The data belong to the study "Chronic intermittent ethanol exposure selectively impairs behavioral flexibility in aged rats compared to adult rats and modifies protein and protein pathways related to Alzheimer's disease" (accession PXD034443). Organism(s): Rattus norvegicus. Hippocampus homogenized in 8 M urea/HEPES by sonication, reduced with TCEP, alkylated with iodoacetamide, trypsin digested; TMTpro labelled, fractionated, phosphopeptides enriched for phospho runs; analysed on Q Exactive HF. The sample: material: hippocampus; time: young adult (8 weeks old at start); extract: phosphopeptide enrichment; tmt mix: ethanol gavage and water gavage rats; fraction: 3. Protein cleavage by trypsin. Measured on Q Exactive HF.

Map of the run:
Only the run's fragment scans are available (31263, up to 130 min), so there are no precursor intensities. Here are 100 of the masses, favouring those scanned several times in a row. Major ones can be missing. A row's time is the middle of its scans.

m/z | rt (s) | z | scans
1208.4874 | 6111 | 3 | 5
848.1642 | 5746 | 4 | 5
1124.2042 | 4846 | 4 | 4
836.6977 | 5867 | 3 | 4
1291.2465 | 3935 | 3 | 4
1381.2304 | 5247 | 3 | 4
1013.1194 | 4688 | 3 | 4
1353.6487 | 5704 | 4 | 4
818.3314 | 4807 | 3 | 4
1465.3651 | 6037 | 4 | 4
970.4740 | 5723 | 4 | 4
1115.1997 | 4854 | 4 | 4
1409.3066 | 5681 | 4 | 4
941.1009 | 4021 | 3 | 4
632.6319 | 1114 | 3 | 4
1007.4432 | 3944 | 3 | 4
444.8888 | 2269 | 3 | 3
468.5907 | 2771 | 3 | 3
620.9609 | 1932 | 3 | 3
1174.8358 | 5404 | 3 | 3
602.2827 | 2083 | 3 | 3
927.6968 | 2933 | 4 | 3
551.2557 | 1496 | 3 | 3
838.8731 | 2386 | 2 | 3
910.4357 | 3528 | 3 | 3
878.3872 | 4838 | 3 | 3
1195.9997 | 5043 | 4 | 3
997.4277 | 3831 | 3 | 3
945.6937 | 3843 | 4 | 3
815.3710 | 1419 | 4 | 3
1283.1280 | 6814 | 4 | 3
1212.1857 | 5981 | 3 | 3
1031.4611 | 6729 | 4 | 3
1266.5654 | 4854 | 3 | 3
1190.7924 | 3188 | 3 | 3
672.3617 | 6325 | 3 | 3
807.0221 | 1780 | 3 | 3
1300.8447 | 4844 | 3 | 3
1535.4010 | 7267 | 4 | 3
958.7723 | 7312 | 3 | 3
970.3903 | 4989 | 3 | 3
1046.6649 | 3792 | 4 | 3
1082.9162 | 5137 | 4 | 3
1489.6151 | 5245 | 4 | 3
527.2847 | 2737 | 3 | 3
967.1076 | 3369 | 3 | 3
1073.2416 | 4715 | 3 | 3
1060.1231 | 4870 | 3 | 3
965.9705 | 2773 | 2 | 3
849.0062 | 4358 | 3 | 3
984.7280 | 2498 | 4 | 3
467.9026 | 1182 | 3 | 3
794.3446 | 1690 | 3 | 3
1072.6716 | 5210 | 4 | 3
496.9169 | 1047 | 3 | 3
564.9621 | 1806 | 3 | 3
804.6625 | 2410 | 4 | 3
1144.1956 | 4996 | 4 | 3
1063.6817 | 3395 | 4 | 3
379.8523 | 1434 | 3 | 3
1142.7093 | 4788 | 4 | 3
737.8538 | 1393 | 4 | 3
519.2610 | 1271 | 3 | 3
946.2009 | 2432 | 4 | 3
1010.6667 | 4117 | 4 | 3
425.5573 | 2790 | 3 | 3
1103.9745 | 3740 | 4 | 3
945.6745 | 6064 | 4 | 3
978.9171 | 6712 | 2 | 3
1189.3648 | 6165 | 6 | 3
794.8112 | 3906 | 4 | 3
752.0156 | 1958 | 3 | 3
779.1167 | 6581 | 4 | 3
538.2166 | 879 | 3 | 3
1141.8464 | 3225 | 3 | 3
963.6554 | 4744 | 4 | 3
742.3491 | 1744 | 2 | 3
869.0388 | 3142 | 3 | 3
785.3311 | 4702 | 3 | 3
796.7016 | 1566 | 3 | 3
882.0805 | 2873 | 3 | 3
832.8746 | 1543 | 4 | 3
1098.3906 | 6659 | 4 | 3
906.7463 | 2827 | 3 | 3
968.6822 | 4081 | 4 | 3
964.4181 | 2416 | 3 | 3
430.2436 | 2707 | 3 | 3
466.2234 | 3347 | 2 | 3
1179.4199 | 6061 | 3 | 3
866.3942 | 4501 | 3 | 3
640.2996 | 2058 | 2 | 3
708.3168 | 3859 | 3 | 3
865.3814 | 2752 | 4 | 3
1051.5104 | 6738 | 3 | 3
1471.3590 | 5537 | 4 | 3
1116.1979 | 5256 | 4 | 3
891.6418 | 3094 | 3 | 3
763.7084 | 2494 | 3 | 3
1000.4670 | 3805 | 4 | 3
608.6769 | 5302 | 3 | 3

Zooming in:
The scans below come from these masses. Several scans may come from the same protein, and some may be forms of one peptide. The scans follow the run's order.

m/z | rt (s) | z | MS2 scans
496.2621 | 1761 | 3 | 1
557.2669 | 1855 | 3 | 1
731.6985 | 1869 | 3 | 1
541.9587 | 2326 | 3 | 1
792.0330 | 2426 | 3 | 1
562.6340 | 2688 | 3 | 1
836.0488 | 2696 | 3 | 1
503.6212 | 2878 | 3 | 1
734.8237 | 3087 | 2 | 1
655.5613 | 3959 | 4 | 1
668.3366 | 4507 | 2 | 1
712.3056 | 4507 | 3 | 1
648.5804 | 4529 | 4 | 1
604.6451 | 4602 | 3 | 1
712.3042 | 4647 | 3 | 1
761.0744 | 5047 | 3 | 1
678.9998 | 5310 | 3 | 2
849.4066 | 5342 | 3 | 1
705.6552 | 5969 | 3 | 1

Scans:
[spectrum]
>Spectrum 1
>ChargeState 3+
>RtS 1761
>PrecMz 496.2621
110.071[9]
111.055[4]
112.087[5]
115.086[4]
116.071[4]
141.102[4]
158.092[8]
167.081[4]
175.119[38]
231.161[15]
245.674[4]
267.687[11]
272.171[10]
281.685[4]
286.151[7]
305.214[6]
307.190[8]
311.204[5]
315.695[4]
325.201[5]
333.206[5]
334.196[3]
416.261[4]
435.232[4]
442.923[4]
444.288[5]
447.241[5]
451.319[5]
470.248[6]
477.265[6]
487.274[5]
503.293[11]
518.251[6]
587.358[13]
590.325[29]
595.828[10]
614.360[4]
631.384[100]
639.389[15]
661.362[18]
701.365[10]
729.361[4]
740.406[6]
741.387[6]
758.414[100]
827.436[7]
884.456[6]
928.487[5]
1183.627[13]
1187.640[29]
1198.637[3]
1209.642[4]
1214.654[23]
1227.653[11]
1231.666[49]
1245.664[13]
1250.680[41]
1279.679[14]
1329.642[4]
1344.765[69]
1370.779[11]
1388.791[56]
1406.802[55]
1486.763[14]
Candidate: [TMTpro]-RTS[Phospho]PASSLQR
Reliability: 99%
Peak assignments:
R-17 immonium: 112.087
y(1)-17: 158.092
y(1): 175.119
b(1)(2+): 231.161
b(2)(2+): 281.685
y(2)-17: 286.151
whole tag: 305.214
y(3): 416.261
b(7)-98(2+): 487.274
y(4): 503.293
y(5): 590.325
b(3)-98: 631.384
y(6): 661.362
a(3): 701.365
b(3): 729.361
y(7)-18: 740.406
y(7)-17: 741.387
y(7): 758.414
y(8)-98: 827.436
y(9)-98: 928.487
prec: 1486.763

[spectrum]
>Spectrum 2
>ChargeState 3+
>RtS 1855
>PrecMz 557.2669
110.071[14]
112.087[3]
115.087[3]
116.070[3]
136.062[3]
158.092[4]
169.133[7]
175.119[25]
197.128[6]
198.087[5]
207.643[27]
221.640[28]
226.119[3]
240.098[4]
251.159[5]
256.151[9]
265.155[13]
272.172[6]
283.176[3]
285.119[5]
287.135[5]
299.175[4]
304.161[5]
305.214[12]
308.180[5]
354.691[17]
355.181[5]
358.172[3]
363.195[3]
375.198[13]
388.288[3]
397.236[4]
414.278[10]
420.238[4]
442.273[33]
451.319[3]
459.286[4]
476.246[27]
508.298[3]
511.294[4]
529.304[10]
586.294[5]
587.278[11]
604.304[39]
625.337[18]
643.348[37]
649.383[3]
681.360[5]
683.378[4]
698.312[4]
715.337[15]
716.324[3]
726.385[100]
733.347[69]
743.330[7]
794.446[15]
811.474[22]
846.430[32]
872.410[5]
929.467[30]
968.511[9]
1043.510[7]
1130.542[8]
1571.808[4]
Candidate: [TMTpro]-HSNT[Phospho]LEQTAER
Reliability: 99%
Peak assignments:
H immonium: 110.071
R-17 immonium: 112.087
y(1)-17: 158.092
y(1): 175.119
b(1)(2+): 221.640
b(2)-18(2+): 256.151
b(2)(2+): 265.155
y(2)-17: 287.135
y(2): 304.161
whole tag: 305.214
y(3)-17: 358.172
y(3): 375.198
a(1): 414.278
b(5)-98(2+): 420.238
b(1): 442.273
y(4): 476.246
b(2)-18: 511.294
b(2): 529.304
y(5)-18: 586.294
y(5)-17: 587.278
y(5): 604.304
b(3)-18: 625.337
b(3): 643.348
y(6)-18: 715.337
y(6)-17: 716.324
b(4)-98: 726.385
y(6): 733.347
y(7): 846.430
y(8)-98: 929.467
b(6)-98: 968.511
y(9)-98: 1043.510
y(10)-98: 1130.542

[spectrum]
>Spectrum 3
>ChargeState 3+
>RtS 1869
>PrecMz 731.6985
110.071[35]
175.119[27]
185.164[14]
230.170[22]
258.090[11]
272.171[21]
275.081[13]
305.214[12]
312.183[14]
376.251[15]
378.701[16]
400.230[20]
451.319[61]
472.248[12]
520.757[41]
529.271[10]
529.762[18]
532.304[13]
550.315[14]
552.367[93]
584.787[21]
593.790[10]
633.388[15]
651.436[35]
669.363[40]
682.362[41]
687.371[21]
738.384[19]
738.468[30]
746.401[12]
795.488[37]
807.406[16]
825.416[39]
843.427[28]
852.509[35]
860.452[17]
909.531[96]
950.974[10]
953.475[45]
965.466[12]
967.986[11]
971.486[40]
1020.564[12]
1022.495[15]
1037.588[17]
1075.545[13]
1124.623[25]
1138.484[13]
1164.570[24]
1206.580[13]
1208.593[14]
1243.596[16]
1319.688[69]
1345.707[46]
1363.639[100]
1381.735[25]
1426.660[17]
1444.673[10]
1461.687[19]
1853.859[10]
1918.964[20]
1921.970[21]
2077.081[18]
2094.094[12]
Candidate: [TMTpro]-ASSHS[Phospho]SQSQGGGSVTK[TMTpro]
Reliability: 95%
Peak assignments:
H immonium: 110.071
whole tag: 305.214
b(1): 376.251
b(5)-98(2+): 378.701
y(1): 451.319
b(8)-98(2+): 529.762
b(3)-18: 532.304
b(3): 550.315
y(2): 552.367
b(9)-98(2+): 593.790
y(3): 651.436
b(4)-18: 669.363
b(4): 687.371
y(4): 738.468
y(5): 795.488
b(6)-98: 843.427
y(6): 852.509
y(7): 909.531
b(7)-98: 971.486
y(8)-17: 1020.564
y(8): 1037.588
y(9): 1124.623
b(8)-18: 1138.484
b(10)-98: 1243.596
b(13)-98: 1444.673

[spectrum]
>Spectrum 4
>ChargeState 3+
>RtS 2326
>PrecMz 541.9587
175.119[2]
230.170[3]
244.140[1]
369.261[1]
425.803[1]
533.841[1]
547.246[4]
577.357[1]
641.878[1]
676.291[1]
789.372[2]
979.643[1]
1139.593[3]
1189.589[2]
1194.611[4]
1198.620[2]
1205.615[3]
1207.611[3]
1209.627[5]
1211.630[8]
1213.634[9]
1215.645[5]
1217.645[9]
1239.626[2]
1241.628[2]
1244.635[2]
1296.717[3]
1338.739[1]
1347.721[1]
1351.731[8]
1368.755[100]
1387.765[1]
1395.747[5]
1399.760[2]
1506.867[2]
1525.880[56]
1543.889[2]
Candidate: [TMTpro]-K[TMTpro]LESSES[Phospho]R
Reliability: 90%
Peak assignments:
y(1): 175.119
y(2)-98: 244.140
b(1)(2+): 369.261
b(2)(2+): 425.803
b(4)(2+): 533.841
y(5)-98: 547.246
b(5)(2+): 577.357
b(6)(2+): 641.878
y(6)-98: 676.291
y(7)-98: 789.372
b(3): 979.643

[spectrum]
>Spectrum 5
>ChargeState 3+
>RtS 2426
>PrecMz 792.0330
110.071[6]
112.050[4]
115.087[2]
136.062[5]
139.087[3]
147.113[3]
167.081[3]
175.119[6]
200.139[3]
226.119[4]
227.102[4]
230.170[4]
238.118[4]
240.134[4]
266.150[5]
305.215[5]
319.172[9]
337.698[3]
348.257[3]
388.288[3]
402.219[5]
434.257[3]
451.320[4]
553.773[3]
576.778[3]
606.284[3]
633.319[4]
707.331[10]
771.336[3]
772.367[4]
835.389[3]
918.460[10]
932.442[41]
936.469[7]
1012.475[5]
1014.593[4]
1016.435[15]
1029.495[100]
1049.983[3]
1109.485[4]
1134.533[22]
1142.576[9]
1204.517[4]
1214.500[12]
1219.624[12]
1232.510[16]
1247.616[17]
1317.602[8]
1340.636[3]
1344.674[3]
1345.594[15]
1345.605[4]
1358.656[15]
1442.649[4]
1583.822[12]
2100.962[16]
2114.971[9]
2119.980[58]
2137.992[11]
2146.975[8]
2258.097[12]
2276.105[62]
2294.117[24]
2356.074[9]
Candidate: [TMTpro]-GSRS[Phospho]EDSELPPQTASEGSR
Reliability: 55%
Could also be: [TMTpro]-GS[Phospho]RSEDSELPPQTASEGSR (confidence 45%)
Too few site-determining ions to place the modification firmly.
Peak assignments, taking the likeliest candidate:
y(1): 175.119
int(PQ): 226.119
whole tag: 305.215
y(3): 319.172
b(4)-98(2+): 337.698
b(5)-98(2+): 402.219
y(6): 606.284
y(7): 707.331
b(4): 772.367
y(8): 835.389
b(6)-98: 918.460
y(9): 932.442
y(10)-17: 1012.475
b(6): 1016.435
y(10): 1029.495
b(8)-98: 1134.533
y(11): 1142.576
a(8): 1204.517
b(8)-18: 1214.500
b(8): 1232.510
b(9)-98: 1247.616
a(9): 1317.602
y(13)-18: 1340.636
b(10)-98: 1344.674
b(9): 1345.594
y(13): 1358.656
b(10): 1442.649

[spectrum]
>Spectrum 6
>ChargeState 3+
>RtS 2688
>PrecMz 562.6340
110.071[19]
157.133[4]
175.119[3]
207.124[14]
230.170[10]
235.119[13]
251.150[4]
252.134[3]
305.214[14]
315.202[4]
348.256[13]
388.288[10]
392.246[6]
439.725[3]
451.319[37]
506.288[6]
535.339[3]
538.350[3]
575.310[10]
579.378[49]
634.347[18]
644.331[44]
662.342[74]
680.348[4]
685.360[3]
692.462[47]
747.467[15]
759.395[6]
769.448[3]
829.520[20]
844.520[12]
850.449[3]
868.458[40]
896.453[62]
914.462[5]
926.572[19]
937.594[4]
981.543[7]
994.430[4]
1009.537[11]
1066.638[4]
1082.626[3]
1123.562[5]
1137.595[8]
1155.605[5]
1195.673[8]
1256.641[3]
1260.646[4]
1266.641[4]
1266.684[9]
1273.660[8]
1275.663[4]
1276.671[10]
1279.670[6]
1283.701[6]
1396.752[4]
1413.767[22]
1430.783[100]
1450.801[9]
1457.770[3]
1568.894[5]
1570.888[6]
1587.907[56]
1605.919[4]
Candidate: [TMTpro]-SNSS[Phospho]PHLQK[TMTpro]
Reliability: 55%
Could also be: [TMTpro]-SNS[Phospho]SPHLQK[TMTpro] (confidence 45%)
Too few site-determining ions to place the modification firmly.
Peak assignments, taking the likeliest candidate:
H immonium: 110.071
int(PH-28): 207.124
int(PH): 235.119
int(HL): 251.150
whole tag: 305.214
b(1): 392.246
y(1): 451.319
b(2): 506.288
b(3)-18: 575.310
y(2): 579.378
b(4)-98: 662.342
y(3): 692.462
b(5)-98: 759.395
y(4): 829.520
b(6)-98: 896.453
y(5): 926.572
b(6): 994.430
b(7)-98: 1009.537
y(7)-98: 1082.626
b(8)-98: 1137.595

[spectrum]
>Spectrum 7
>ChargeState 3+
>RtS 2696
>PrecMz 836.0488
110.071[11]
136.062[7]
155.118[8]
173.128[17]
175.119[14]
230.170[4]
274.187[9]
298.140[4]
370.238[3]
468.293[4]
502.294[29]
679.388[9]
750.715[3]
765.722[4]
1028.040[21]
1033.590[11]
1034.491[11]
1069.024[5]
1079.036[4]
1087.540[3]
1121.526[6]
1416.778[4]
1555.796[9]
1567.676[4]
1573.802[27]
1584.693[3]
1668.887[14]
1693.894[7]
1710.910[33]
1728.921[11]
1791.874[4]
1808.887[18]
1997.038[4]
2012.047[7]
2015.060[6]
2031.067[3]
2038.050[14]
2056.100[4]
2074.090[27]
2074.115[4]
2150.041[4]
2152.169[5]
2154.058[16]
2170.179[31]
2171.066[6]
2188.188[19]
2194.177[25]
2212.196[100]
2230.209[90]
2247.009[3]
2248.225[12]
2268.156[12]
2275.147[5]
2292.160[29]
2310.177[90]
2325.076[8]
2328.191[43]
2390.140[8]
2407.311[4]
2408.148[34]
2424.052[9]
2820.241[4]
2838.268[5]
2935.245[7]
Candidate: unknown

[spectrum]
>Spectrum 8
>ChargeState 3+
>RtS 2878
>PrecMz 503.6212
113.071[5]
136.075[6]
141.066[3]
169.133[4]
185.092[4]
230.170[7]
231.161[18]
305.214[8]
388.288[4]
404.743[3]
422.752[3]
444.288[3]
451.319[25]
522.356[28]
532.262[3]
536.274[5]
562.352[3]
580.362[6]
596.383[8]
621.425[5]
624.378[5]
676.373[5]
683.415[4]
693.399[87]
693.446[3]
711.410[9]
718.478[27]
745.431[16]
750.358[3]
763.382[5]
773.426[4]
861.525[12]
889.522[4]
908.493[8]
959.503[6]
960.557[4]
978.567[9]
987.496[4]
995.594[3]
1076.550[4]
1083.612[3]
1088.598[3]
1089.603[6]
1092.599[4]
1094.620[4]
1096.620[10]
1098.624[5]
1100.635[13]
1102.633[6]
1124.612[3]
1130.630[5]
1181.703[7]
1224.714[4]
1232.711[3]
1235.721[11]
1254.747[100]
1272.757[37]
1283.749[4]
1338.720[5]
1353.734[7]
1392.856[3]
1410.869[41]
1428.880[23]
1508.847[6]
Candidate: [TMTpro]-RYS[Phospho]PVAK[TMTpro]
Reliability: 99%
Peak assignments:
Y immonium: 136.075
b(1)(2+): 231.161
whole tag: 305.214
y(1): 451.319
y(2): 522.356
a(2): 596.383
y(3): 621.425
b(2): 624.378
b(3)-98: 693.399
y(4): 718.478
a(3): 763.382
b(5)-98: 889.522
a(5): 959.503
b(6)-98: 960.557
b(5): 987.496
prec: 1508.847

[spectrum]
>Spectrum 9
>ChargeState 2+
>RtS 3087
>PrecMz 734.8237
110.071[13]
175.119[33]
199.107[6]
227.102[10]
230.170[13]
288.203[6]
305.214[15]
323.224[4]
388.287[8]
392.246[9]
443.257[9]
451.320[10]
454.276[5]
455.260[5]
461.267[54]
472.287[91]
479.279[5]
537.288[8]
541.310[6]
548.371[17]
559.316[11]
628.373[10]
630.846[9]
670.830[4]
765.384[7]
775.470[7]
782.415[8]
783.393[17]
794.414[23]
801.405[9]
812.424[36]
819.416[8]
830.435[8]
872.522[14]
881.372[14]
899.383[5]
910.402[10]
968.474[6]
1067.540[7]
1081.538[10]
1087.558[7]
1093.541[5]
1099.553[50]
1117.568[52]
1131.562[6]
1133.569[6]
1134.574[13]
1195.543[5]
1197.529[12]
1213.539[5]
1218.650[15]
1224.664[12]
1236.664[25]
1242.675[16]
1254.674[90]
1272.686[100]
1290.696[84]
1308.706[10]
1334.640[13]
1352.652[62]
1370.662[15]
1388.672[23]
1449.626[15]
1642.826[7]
Candidate: [TMTpro]-SS[Phospho]PSSS[Phospho]PSLR
Reliability: 70%
Could also be: [TMTpro]-SS[Phospho]PSS[Phospho]SPSLR (confidence 25%); [TMTpro]-SS[Phospho]PS[Phospho]SSPSLR (confidence 5%)
Too few site-determining ions to place the modification firmly.
Peak assignments, taking the likeliest candidate:
y(1): 175.119
y(2): 288.203
whole tag: 305.214
b(1): 392.246
y(4)-18: 454.276
y(4)-17: 455.260
b(2)-98: 461.267
y(4): 472.287
y(5)-98: 541.310
y(8)-98: 812.424
b(6)-98: 899.383
y(8): 910.402

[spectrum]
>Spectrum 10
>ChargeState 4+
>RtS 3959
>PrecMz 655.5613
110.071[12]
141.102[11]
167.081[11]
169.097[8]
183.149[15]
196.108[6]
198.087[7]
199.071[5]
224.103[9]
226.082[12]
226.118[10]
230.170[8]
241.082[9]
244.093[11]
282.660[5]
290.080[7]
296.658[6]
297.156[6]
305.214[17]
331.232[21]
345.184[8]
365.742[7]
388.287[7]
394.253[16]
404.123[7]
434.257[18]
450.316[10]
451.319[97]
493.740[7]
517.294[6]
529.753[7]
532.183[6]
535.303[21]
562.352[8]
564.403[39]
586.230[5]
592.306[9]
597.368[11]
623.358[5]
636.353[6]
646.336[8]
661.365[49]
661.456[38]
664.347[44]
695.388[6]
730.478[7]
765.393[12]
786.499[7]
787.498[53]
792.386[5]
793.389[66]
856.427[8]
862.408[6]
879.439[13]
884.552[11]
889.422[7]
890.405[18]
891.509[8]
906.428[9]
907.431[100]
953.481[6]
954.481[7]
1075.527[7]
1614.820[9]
Candidate: [TMTpro]-ETEENPAGAC[Carbamidomethyl]ENQGS[Phospho]PLK[TMTpro]
Reliability: 99%
Peak assignments:
int(PA-28): 141.102
int(PA): 169.097
int(EN-18): 226.082
int(PAG): 226.118
int(EN): 244.093
int(C[Carbamidomethyl]E): 290.080
int(PAGA): 297.156
whole tag: 305.214
y(3)(2+): 331.232
y(4)-98(2+): 365.742
y(5)-98(2+): 394.253
int(C[Carbamidomethyl]EN): 404.123
b(1): 434.257
y(1): 451.319
b(2)-18: 517.294
int(C[Carbamidomethyl]ENQ): 532.183
b(2): 535.303
y(2): 564.403
int(PAGAC[Carbamidomethyl]E): 586.230
a(3): 636.353
b(3)-18: 646.336
y(3): 661.456
b(3): 664.347
y(4)-98: 730.478
a(4): 765.393
y(5)-98: 787.498
b(4): 793.389
a(5): 879.439
b(5)-18: 889.422
b(5)-17: 890.405
b(5): 907.431
b(7): 1075.527
y(13)-98: 1614.820

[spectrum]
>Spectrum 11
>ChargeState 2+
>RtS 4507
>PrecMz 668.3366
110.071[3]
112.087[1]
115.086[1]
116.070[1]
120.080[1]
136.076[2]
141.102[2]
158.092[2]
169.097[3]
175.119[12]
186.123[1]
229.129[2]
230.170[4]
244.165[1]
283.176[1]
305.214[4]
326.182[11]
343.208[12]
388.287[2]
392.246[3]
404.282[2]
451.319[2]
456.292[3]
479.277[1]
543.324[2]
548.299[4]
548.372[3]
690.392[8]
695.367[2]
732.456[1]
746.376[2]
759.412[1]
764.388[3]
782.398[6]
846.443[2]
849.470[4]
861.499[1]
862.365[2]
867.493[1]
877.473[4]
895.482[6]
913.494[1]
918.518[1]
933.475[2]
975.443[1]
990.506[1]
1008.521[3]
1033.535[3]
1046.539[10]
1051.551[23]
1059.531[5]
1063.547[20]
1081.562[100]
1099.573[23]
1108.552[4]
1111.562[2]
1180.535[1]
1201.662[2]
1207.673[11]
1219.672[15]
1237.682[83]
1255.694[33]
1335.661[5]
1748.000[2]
Candidate: [TMTpro]-SSS[Phospho]FSLPAR
Reliability: 98%
Peak assignments:
R-17 immonium: 112.087
F immonium: 120.080
y(1)-17: 158.092
y(1): 175.119
y(2)-17: 229.129
whole tag: 305.214
y(3)-17: 326.182
y(3): 343.208
b(1): 392.246
y(4): 456.292
b(2): 479.277
y(5): 543.324
b(3)-98: 548.299
y(6): 690.392
b(4)-98: 695.367
y(7)-98: 759.412
b(5)-98: 782.398
y(8)-98: 846.443
b(5)-18: 862.365
b(6)-98: 895.482
b(6)-18: 975.443
prec: 1335.661

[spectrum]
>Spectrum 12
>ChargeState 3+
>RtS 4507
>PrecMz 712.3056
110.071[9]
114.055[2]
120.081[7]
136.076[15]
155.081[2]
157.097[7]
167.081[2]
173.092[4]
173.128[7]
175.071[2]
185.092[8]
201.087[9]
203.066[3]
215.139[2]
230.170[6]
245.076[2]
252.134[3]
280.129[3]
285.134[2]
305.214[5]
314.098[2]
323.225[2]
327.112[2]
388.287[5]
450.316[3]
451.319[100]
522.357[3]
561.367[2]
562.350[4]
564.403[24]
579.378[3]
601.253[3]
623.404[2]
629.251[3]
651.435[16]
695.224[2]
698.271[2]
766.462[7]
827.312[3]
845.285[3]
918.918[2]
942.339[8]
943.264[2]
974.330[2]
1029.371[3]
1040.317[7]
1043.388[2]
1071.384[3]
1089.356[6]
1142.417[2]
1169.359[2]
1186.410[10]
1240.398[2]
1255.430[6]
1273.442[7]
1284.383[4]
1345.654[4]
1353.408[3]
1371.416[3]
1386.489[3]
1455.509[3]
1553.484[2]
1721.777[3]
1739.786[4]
Candidate: [Acetyl]-ASPSC[Carbamidomethyl]FHS[Phospho]EDEDSLK[TMTpro]
Reliability: 75%
Could also be: [Acetyl]-ASPS[Phospho]C[Carbamidomethyl]FHSEDEDSLK[TMTpro] (confidence 20%)
Too few site-determining ions to place the modification firmly.
Peak assignments, taking the likeliest candidate:
H immonium: 110.071
b(1): 114.055
F immonium: 120.081
int(SP-28): 157.097
int(SP-18): 167.081
a(2): 173.092
int(DS-28): 175.071
int(SP): 185.092
b(2): 201.087
int(DS): 203.066
int(ED): 245.076
b(3)-18: 280.129
int(FH): 285.134
whole tag: 305.214
y(1): 451.319
y(2): 564.403
int(PSC[Carbamidomethyl]FH): 629.251
y(3): 651.435
y(4): 766.462
y(13)-98(2+): 918.918
b(10)-98: 1142.417
b(10): 1240.398
y(9)-98: 1345.654
b(12)-98: 1386.489
b(13)-18: 1553.484
y(12)-98: 1739.786

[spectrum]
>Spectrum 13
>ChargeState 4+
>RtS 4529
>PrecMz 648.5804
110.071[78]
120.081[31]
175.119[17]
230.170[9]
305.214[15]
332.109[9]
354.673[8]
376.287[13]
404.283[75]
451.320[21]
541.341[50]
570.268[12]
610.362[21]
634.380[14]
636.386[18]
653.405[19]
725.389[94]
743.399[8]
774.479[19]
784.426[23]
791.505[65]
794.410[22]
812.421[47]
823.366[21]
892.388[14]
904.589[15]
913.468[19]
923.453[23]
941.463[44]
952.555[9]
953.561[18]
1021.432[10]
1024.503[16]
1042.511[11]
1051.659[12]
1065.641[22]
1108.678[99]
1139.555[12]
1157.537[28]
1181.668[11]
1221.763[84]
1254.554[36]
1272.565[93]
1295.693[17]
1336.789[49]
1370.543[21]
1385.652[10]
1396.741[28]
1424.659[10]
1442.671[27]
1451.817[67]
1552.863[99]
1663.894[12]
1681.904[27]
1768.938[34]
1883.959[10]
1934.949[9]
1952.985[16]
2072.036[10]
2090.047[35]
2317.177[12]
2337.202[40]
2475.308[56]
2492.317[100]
Candidate: [TMTpro]-VHS[Phospho]DSETDDIGFIPSK[TMTpro]R
Reliability: 95%
Peak assignments:
H immonium: 110.071
F immonium: 120.081
y(1): 175.119
whole tag: 305.214
int(DSE): 332.109
b(3)(2+): 354.673
a(1): 376.287
b(1): 404.283
b(2): 541.341
b(3)-98: 610.362
b(4)-98: 725.389
y(4)-17: 774.479
y(4): 791.505
b(5)-98: 812.421
b(4): 823.366
b(5)-18: 892.388
y(5): 904.589
b(6)-98: 941.463
b(6)-18: 1021.432
b(7)-98: 1042.511
y(6): 1051.659
y(7): 1108.678
b(8)-98: 1157.537
y(8): 1221.763
b(9)-98: 1272.565
y(9): 1336.789
b(9): 1370.543
b(10)-98: 1385.652
b(11)-98: 1442.671
y(10): 1451.817
y(11): 1552.863
y(12)-18: 1663.894
y(12): 1681.904
y(13): 1768.938
y(14): 1883.959
y(15)-98: 1952.985
y(16)-98: 2090.047

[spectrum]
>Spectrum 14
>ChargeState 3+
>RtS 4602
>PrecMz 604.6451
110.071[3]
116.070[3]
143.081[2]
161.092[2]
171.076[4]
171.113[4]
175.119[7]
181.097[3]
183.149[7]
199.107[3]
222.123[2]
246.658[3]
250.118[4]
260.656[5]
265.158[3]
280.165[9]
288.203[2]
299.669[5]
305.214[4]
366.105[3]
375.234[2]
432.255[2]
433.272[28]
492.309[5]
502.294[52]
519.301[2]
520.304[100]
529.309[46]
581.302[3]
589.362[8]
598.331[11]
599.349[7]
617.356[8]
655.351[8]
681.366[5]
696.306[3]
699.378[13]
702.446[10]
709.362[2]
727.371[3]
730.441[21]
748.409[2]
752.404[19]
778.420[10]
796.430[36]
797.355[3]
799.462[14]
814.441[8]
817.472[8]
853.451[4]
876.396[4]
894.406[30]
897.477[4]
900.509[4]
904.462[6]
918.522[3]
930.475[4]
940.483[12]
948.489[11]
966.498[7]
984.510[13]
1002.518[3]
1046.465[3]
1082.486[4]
Candidate: [TMTpro]-QSPISTPTS[Phospho]PGSLR
Reliability: 99%
Peak assignments:
int(TP-28): 171.113
y(1): 175.119
int(TP-18): 181.097
int(TP): 199.107
y(5)(2+): 265.158
y(2): 288.203
y(6)-98(2+): 299.669
whole tag: 305.214
int(PTS[Phospho]): 366.105
y(3): 375.234
y(4): 432.255
b(1): 433.272
a(2): 492.309
b(2)-18: 502.294
b(2): 520.304
y(5): 529.309
a(3): 589.362
y(6)-98: 598.331
b(3)-18: 599.349
b(3): 617.356
y(6): 696.306
y(7)-98: 699.378
a(4): 702.446
b(4): 730.441
y(8)-98: 796.430
y(7): 797.355
b(5)-18: 799.462
b(5): 817.472
y(8)-18: 876.396
y(8): 894.406
y(9)-98: 897.477
b(6)-18: 900.509
b(6): 918.522
y(10)-98: 984.510
y(10): 1082.486

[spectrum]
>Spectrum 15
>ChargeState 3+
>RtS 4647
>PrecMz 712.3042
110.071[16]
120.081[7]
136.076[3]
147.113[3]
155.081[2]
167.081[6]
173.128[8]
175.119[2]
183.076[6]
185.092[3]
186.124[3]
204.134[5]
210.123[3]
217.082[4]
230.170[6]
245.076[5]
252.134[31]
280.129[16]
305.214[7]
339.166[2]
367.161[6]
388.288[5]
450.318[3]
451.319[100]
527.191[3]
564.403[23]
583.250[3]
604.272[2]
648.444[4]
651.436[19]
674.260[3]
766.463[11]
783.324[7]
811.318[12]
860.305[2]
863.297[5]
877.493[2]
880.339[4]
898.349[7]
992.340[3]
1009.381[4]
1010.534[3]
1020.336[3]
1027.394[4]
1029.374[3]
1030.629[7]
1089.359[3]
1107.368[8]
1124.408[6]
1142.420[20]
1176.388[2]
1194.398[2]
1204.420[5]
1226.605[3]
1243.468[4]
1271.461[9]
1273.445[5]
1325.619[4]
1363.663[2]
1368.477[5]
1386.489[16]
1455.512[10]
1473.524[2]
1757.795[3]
Candidate: [Acetyl]-AS[Phospho]PSC[Carbamidomethyl]FHSEDEDSLK[TMTpro]
Reliability: 95%
Peak assignments:
H immonium: 110.071
F immonium: 120.081
int(PS-18): 167.081
b(2)-98: 183.076
int(PS): 185.092
int(SE): 217.082
int(ED): 245.076
b(3)-98: 280.129
whole tag: 305.214
b(4)-98: 367.161
y(1): 451.319
b(5)-98: 527.191
y(2): 564.403
y(3): 651.436
b(6)-98: 674.260
y(4): 766.463
b(7)-98: 811.318
y(5)-18: 877.493
b(8)-98: 898.349
y(6): 1010.534
b(9)-98: 1027.394
b(9)-18: 1107.368
b(10)-98: 1142.420
y(8): 1226.605
b(11)-98: 1271.461
y(9): 1363.663
b(12)-98: 1386.489
b(13)-98: 1473.524
y(12): 1757.795

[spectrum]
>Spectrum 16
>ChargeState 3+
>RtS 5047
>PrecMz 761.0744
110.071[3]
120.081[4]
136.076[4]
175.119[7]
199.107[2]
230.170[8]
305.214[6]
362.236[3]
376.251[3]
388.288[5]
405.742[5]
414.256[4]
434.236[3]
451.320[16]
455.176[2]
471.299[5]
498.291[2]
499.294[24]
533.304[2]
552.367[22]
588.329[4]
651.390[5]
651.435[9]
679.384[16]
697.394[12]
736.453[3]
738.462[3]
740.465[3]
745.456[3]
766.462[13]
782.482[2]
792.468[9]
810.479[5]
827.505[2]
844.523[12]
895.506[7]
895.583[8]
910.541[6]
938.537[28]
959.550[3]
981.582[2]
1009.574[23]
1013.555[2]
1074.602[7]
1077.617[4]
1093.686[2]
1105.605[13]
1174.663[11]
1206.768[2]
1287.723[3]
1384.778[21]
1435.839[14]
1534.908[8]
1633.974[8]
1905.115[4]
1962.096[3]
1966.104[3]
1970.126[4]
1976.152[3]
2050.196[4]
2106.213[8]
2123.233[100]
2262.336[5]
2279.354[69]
Candidate: [TMTpro]-GHPTLQAPS[Phospho]LEDVTK[TMTpro]
Reliability: 99%
Peak assignments:
H immonium: 110.071
whole tag: 305.214
b(1): 362.236
b(5)(2+): 405.742
y(1): 451.320
a(2): 471.299
b(2): 499.294
y(2): 552.367
b(9)-98(2+): 588.329
y(3): 651.435
b(4)-18: 679.384
b(4): 697.394
y(4): 766.462
a(5): 782.482
b(5)-18: 792.468
b(5): 810.479
y(5): 895.506
a(6): 910.541
b(6): 938.537
a(7): 981.582
b(7): 1009.574
y(7)-98: 1077.617
y(8)-98: 1174.663

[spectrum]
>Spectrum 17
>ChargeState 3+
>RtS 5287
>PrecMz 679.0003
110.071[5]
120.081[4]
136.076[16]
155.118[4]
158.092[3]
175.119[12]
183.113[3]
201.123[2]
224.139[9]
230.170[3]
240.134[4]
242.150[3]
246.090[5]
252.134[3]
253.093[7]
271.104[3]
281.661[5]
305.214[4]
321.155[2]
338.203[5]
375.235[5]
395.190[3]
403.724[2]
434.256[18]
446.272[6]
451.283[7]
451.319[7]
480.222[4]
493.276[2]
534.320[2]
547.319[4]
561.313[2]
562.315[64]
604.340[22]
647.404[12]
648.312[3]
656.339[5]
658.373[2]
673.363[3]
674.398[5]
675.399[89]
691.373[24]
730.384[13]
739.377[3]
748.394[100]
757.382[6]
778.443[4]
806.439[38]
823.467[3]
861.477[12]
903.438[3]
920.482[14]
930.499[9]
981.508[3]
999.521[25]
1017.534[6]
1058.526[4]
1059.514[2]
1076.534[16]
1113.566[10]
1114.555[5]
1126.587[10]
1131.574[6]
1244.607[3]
Candidate: [TMTpro]-EQLMNSS[Phospho]LGSGTASLR
Reliability: 85%
Could also be: [TMTpro]-EQLMNS[Phospho]SLGSGTASLR (confidence 10%)
Too few site-determining ions to place the modification firmly.
Peak assignments, taking the likeliest candidate:
y(1)-17: 158.092
y(1): 175.119
int(SL-18): 183.113
int(SL): 201.123
int(QL): 242.150
int(MN): 246.090
whole tag: 305.214
y(3): 375.235
b(1): 434.256
y(4): 446.272
a(2): 534.320
y(5): 547.319
b(2): 562.315
y(6): 604.340
a(3): 647.404
b(3)-17: 658.373
y(7)-18: 673.363
b(3): 675.399
y(7): 691.373
y(8)-18: 730.384
y(8): 748.394
a(4): 778.443
b(4): 806.439
y(9): 861.477
b(5): 920.482
y(10)-98: 930.499
y(11)-98: 1017.534
b(7)-98: 1076.534
y(12)-98: 1131.574

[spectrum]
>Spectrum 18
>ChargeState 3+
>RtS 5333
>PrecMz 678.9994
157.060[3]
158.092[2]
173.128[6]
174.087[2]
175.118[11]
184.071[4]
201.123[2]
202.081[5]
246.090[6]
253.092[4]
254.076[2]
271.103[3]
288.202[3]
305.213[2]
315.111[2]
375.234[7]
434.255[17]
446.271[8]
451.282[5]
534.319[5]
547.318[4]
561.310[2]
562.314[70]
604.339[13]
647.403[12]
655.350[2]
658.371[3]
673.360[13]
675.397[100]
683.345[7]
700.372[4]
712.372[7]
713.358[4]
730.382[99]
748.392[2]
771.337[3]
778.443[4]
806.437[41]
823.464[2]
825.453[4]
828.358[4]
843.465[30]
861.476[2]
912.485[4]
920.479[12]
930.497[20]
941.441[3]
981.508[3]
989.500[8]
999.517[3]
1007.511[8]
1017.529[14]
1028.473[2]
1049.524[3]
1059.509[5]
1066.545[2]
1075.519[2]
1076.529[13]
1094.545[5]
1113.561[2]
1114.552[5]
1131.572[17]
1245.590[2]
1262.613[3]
Same precursor as scan 17. A modification may sit on another residue here, which would move the fragments between the two sites. Recurring here: scan 17's b(3), b(4), b(5), y(1), y(3), y(4), y(5) and y(6).
Candidate: [TMTpro]-EQLMNSSLGS[Phospho]GTASLR
Reliability: 99%
Peak assignments:
y(1)-17: 158.092
int(SL-28): 173.128
int(NS-28): 174.087
y(1): 175.118
int(NS-18): 184.071
int(SL): 201.123
int(NS): 202.081
int(MN): 246.090
y(2): 288.202
whole tag: 305.213
y(3): 375.234
b(1): 434.255
y(4): 446.271
a(2): 534.319
y(5): 547.318
b(2): 562.314
y(6): 604.339
a(3): 647.403
b(3)-17: 658.371
y(7)-98: 673.360
b(3): 675.397
y(8)-98: 730.382
y(7): 771.337
a(4): 778.443
b(4): 806.437
y(8): 828.358
y(9)-98: 843.465
b(5): 920.479
y(10)-98: 930.497
y(9): 941.441
b(6)-18: 989.500
b(6): 1007.511
y(11)-98: 1017.529
y(10): 1028.473
a(7): 1066.545
b(7)-18: 1076.529
b(7): 1094.545
y(12)-98: 1131.572
y(13)-98: 1262.613

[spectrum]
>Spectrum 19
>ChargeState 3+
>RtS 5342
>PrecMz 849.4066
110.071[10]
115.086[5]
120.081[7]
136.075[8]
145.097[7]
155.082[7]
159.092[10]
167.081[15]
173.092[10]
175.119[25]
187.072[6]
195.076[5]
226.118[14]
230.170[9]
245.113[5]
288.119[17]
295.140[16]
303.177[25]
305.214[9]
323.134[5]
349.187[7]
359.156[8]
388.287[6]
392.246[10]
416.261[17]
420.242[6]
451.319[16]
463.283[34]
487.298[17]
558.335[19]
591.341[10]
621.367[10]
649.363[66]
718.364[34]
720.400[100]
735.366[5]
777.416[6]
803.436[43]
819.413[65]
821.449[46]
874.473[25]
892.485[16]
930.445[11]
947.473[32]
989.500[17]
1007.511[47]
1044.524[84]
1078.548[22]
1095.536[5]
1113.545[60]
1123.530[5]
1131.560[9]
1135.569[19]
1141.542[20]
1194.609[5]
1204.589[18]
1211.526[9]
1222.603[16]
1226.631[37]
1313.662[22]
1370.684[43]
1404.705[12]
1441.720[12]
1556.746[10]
Candidate: [TMTpro]-SAWATADAGSIS[Phospho]PQTC[Carbamidomethyl]AAIQR
Reliability: 99%
Peak assignments:
int(AT-28): 145.097
int(AT-18): 155.082
W immonium: 159.092
int(AT): 173.092
y(1): 175.119
int(AD): 187.072
int(PQ): 226.118
int(TAD): 288.119
y(2): 303.177
whole tag: 305.214
int(ATAD): 359.156
b(1): 392.246
y(3): 416.261
b(2): 463.283
y(4): 487.298
y(5): 558.335
a(3): 621.367
b(3): 649.363
y(6): 718.364
b(4): 720.400
b(5)-18: 803.436
y(7): 819.413
b(5): 821.449
b(6)-18: 874.473
b(6): 892.485
y(8)-17: 930.445
y(8): 947.473
b(7)-18: 989.500
b(7): 1007.511
y(9): 1044.524
b(8): 1078.548
y(10)-98: 1113.545
b(9): 1135.569
a(10): 1194.609
b(10)-18: 1204.589
y(10): 1211.526
b(10): 1222.603
y(11)-98: 1226.631
y(12)-98: 1313.662
y(13)-98: 1370.684
b(12)-98: 1404.705
y(14)-98: 1441.720
y(15)-98: 1556.746

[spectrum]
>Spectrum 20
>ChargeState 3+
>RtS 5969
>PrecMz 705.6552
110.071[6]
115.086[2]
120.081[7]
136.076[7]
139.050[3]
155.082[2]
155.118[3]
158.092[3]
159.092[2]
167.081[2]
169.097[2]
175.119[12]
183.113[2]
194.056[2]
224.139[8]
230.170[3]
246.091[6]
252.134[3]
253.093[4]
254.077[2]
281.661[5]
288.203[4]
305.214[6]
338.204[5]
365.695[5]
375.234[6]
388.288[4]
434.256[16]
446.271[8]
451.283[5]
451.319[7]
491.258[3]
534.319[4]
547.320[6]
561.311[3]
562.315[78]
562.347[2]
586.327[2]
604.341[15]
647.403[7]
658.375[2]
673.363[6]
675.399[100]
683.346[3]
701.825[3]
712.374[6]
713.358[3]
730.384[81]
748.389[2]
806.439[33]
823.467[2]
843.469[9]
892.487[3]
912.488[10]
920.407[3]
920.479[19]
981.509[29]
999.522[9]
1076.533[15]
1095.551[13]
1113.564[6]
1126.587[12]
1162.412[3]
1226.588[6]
Relative to scan 17, the neutral mass is about 79.96 Da heavier. Recurring here: scan 17's b(3), b(4), b(5), y(1), y(3), y(4), y(5) and y(6).
Candidate: [TMTpro]-EQLMNSS[Phospho]LGS[Phospho]GTASLR
Reliability: 60%
Could also be: [TMTpro]-EQLMNS[Phospho]SLGS[Phospho]GTASLR (confidence 35%)
Too few site-determining ions to place the modification firmly.
Peak assignments, taking the likeliest candidate:
y(1)-17: 158.092
y(1): 175.119
int(MN): 246.091
y(2): 288.203
whole tag: 305.214
y(8)-98(2+): 365.695
y(3): 375.234
b(1): 434.256
y(4): 446.271
a(2): 534.319
y(5): 547.320
b(2): 562.315
y(6)-18: 586.327
y(6): 604.341
a(3): 647.403
b(3)-17: 658.375
y(7)-98: 673.363
b(3): 675.399
y(8)-98: 730.384
b(4): 806.439
y(9)-98: 843.469
a(5): 892.487
b(5): 920.479
b(7)-98: 1076.533

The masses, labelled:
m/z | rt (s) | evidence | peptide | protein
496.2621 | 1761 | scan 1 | [TMTpro]-RTS[Phospho]PASSLQR | Sh3pxd2a
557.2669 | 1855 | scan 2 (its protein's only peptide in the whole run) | [TMTpro]-HSNT[Phospho]LEQTAER | Tsc22d2 (rests on one peptide)
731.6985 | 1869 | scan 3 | [TMTpro]-ASSHS[Phospho]SQSQGGGSVTK[TMTpro] | Lmna
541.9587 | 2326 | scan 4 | [TMTpro]-K[TMTpro]LESSES[Phospho]R | Lmna
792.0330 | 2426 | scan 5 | [TMTpro]-GSRS[Phospho]EDSELPPQTASEGSR (site uncertain) | Sh3pxd2a
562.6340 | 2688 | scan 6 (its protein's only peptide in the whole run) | [TMTpro]-SNSS[Phospho]PHLQK[TMTpro] (site uncertain) | Arhgef4 (rests on one peptide)
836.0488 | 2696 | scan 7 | unknown | -
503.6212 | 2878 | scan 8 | [TMTpro]-RYS[Phospho]PVAK[TMTpro] | Dlg4
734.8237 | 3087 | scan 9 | [TMTpro]-SS[Phospho]PSSS[Phospho]PSLR (site uncertain) | Gramd1a
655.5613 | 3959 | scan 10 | [TMTpro]-ETEENPAGAC[Carbamidomethyl]ENQGS[Phospho]PLK[TMTpro] | Sh3pxd2a
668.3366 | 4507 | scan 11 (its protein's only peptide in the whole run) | [TMTpro]-SSS[Phospho]FSLPAR | Fam53b (rests on one peptide)
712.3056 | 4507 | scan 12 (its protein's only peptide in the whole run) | [Acetyl]-ASPSC[Carbamidomethyl]FHS[Phospho]EDEDSLK[TMTpro] (site uncertain) | Prkar1b (rests on one peptide)
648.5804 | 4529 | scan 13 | [TMTpro]-VHS[Phospho]DSETDDIGFIPSK[TMTpro]R | Dlg4
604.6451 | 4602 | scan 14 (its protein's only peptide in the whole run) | [TMTpro]-QSPISTPTS[Phospho]PGSLR | Dcx (rests on one peptide)
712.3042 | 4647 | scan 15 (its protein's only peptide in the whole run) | [Acetyl]-AS[Phospho]PSC[Carbamidomethyl]FHSEDEDSLK[TMTpro] | Prkar1b (rests on one peptide)
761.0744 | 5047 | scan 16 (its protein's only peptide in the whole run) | [TMTpro]-GHPTLQAPS[Phospho]LEDVTK[TMTpro] | Arhgef17 (rests on one peptide)
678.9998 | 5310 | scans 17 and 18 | [TMTpro]-EQLMNSSLGS[Phospho]GTASLR | Dlg4
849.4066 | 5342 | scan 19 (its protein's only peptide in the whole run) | [TMTpro]-SAWATADAGSIS[Phospho]PQTC[Carbamidomethyl]AAIQR | Ercc5 (rests on one peptide)
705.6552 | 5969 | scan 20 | [TMTpro]-EQLMNSS[Phospho]LGS[Phospho]GTASLR (site uncertain) | Dlg4

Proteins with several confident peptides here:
- Scans 1, 5 and 10: 3 peptides of SH3 and PX domains 2A (Sh3pxd2a, A0ABK0LP68). These scans cover residues 532-549, 590-599 and 791-809 of its 1124 residues.
- Scans 3 and 4: 2 peptides of Prelamin-A/C (Lmna, P48679). These scans cover residues 402-417 and 420-427 of its 665 residues.
- Scans 8, 13, 17, 18 and 20: 3 peptides of Disks large homolog 4 (Dlg4, P31016). These scans cover residues 293-299, 409-424 and 476-492 of its 724 residues.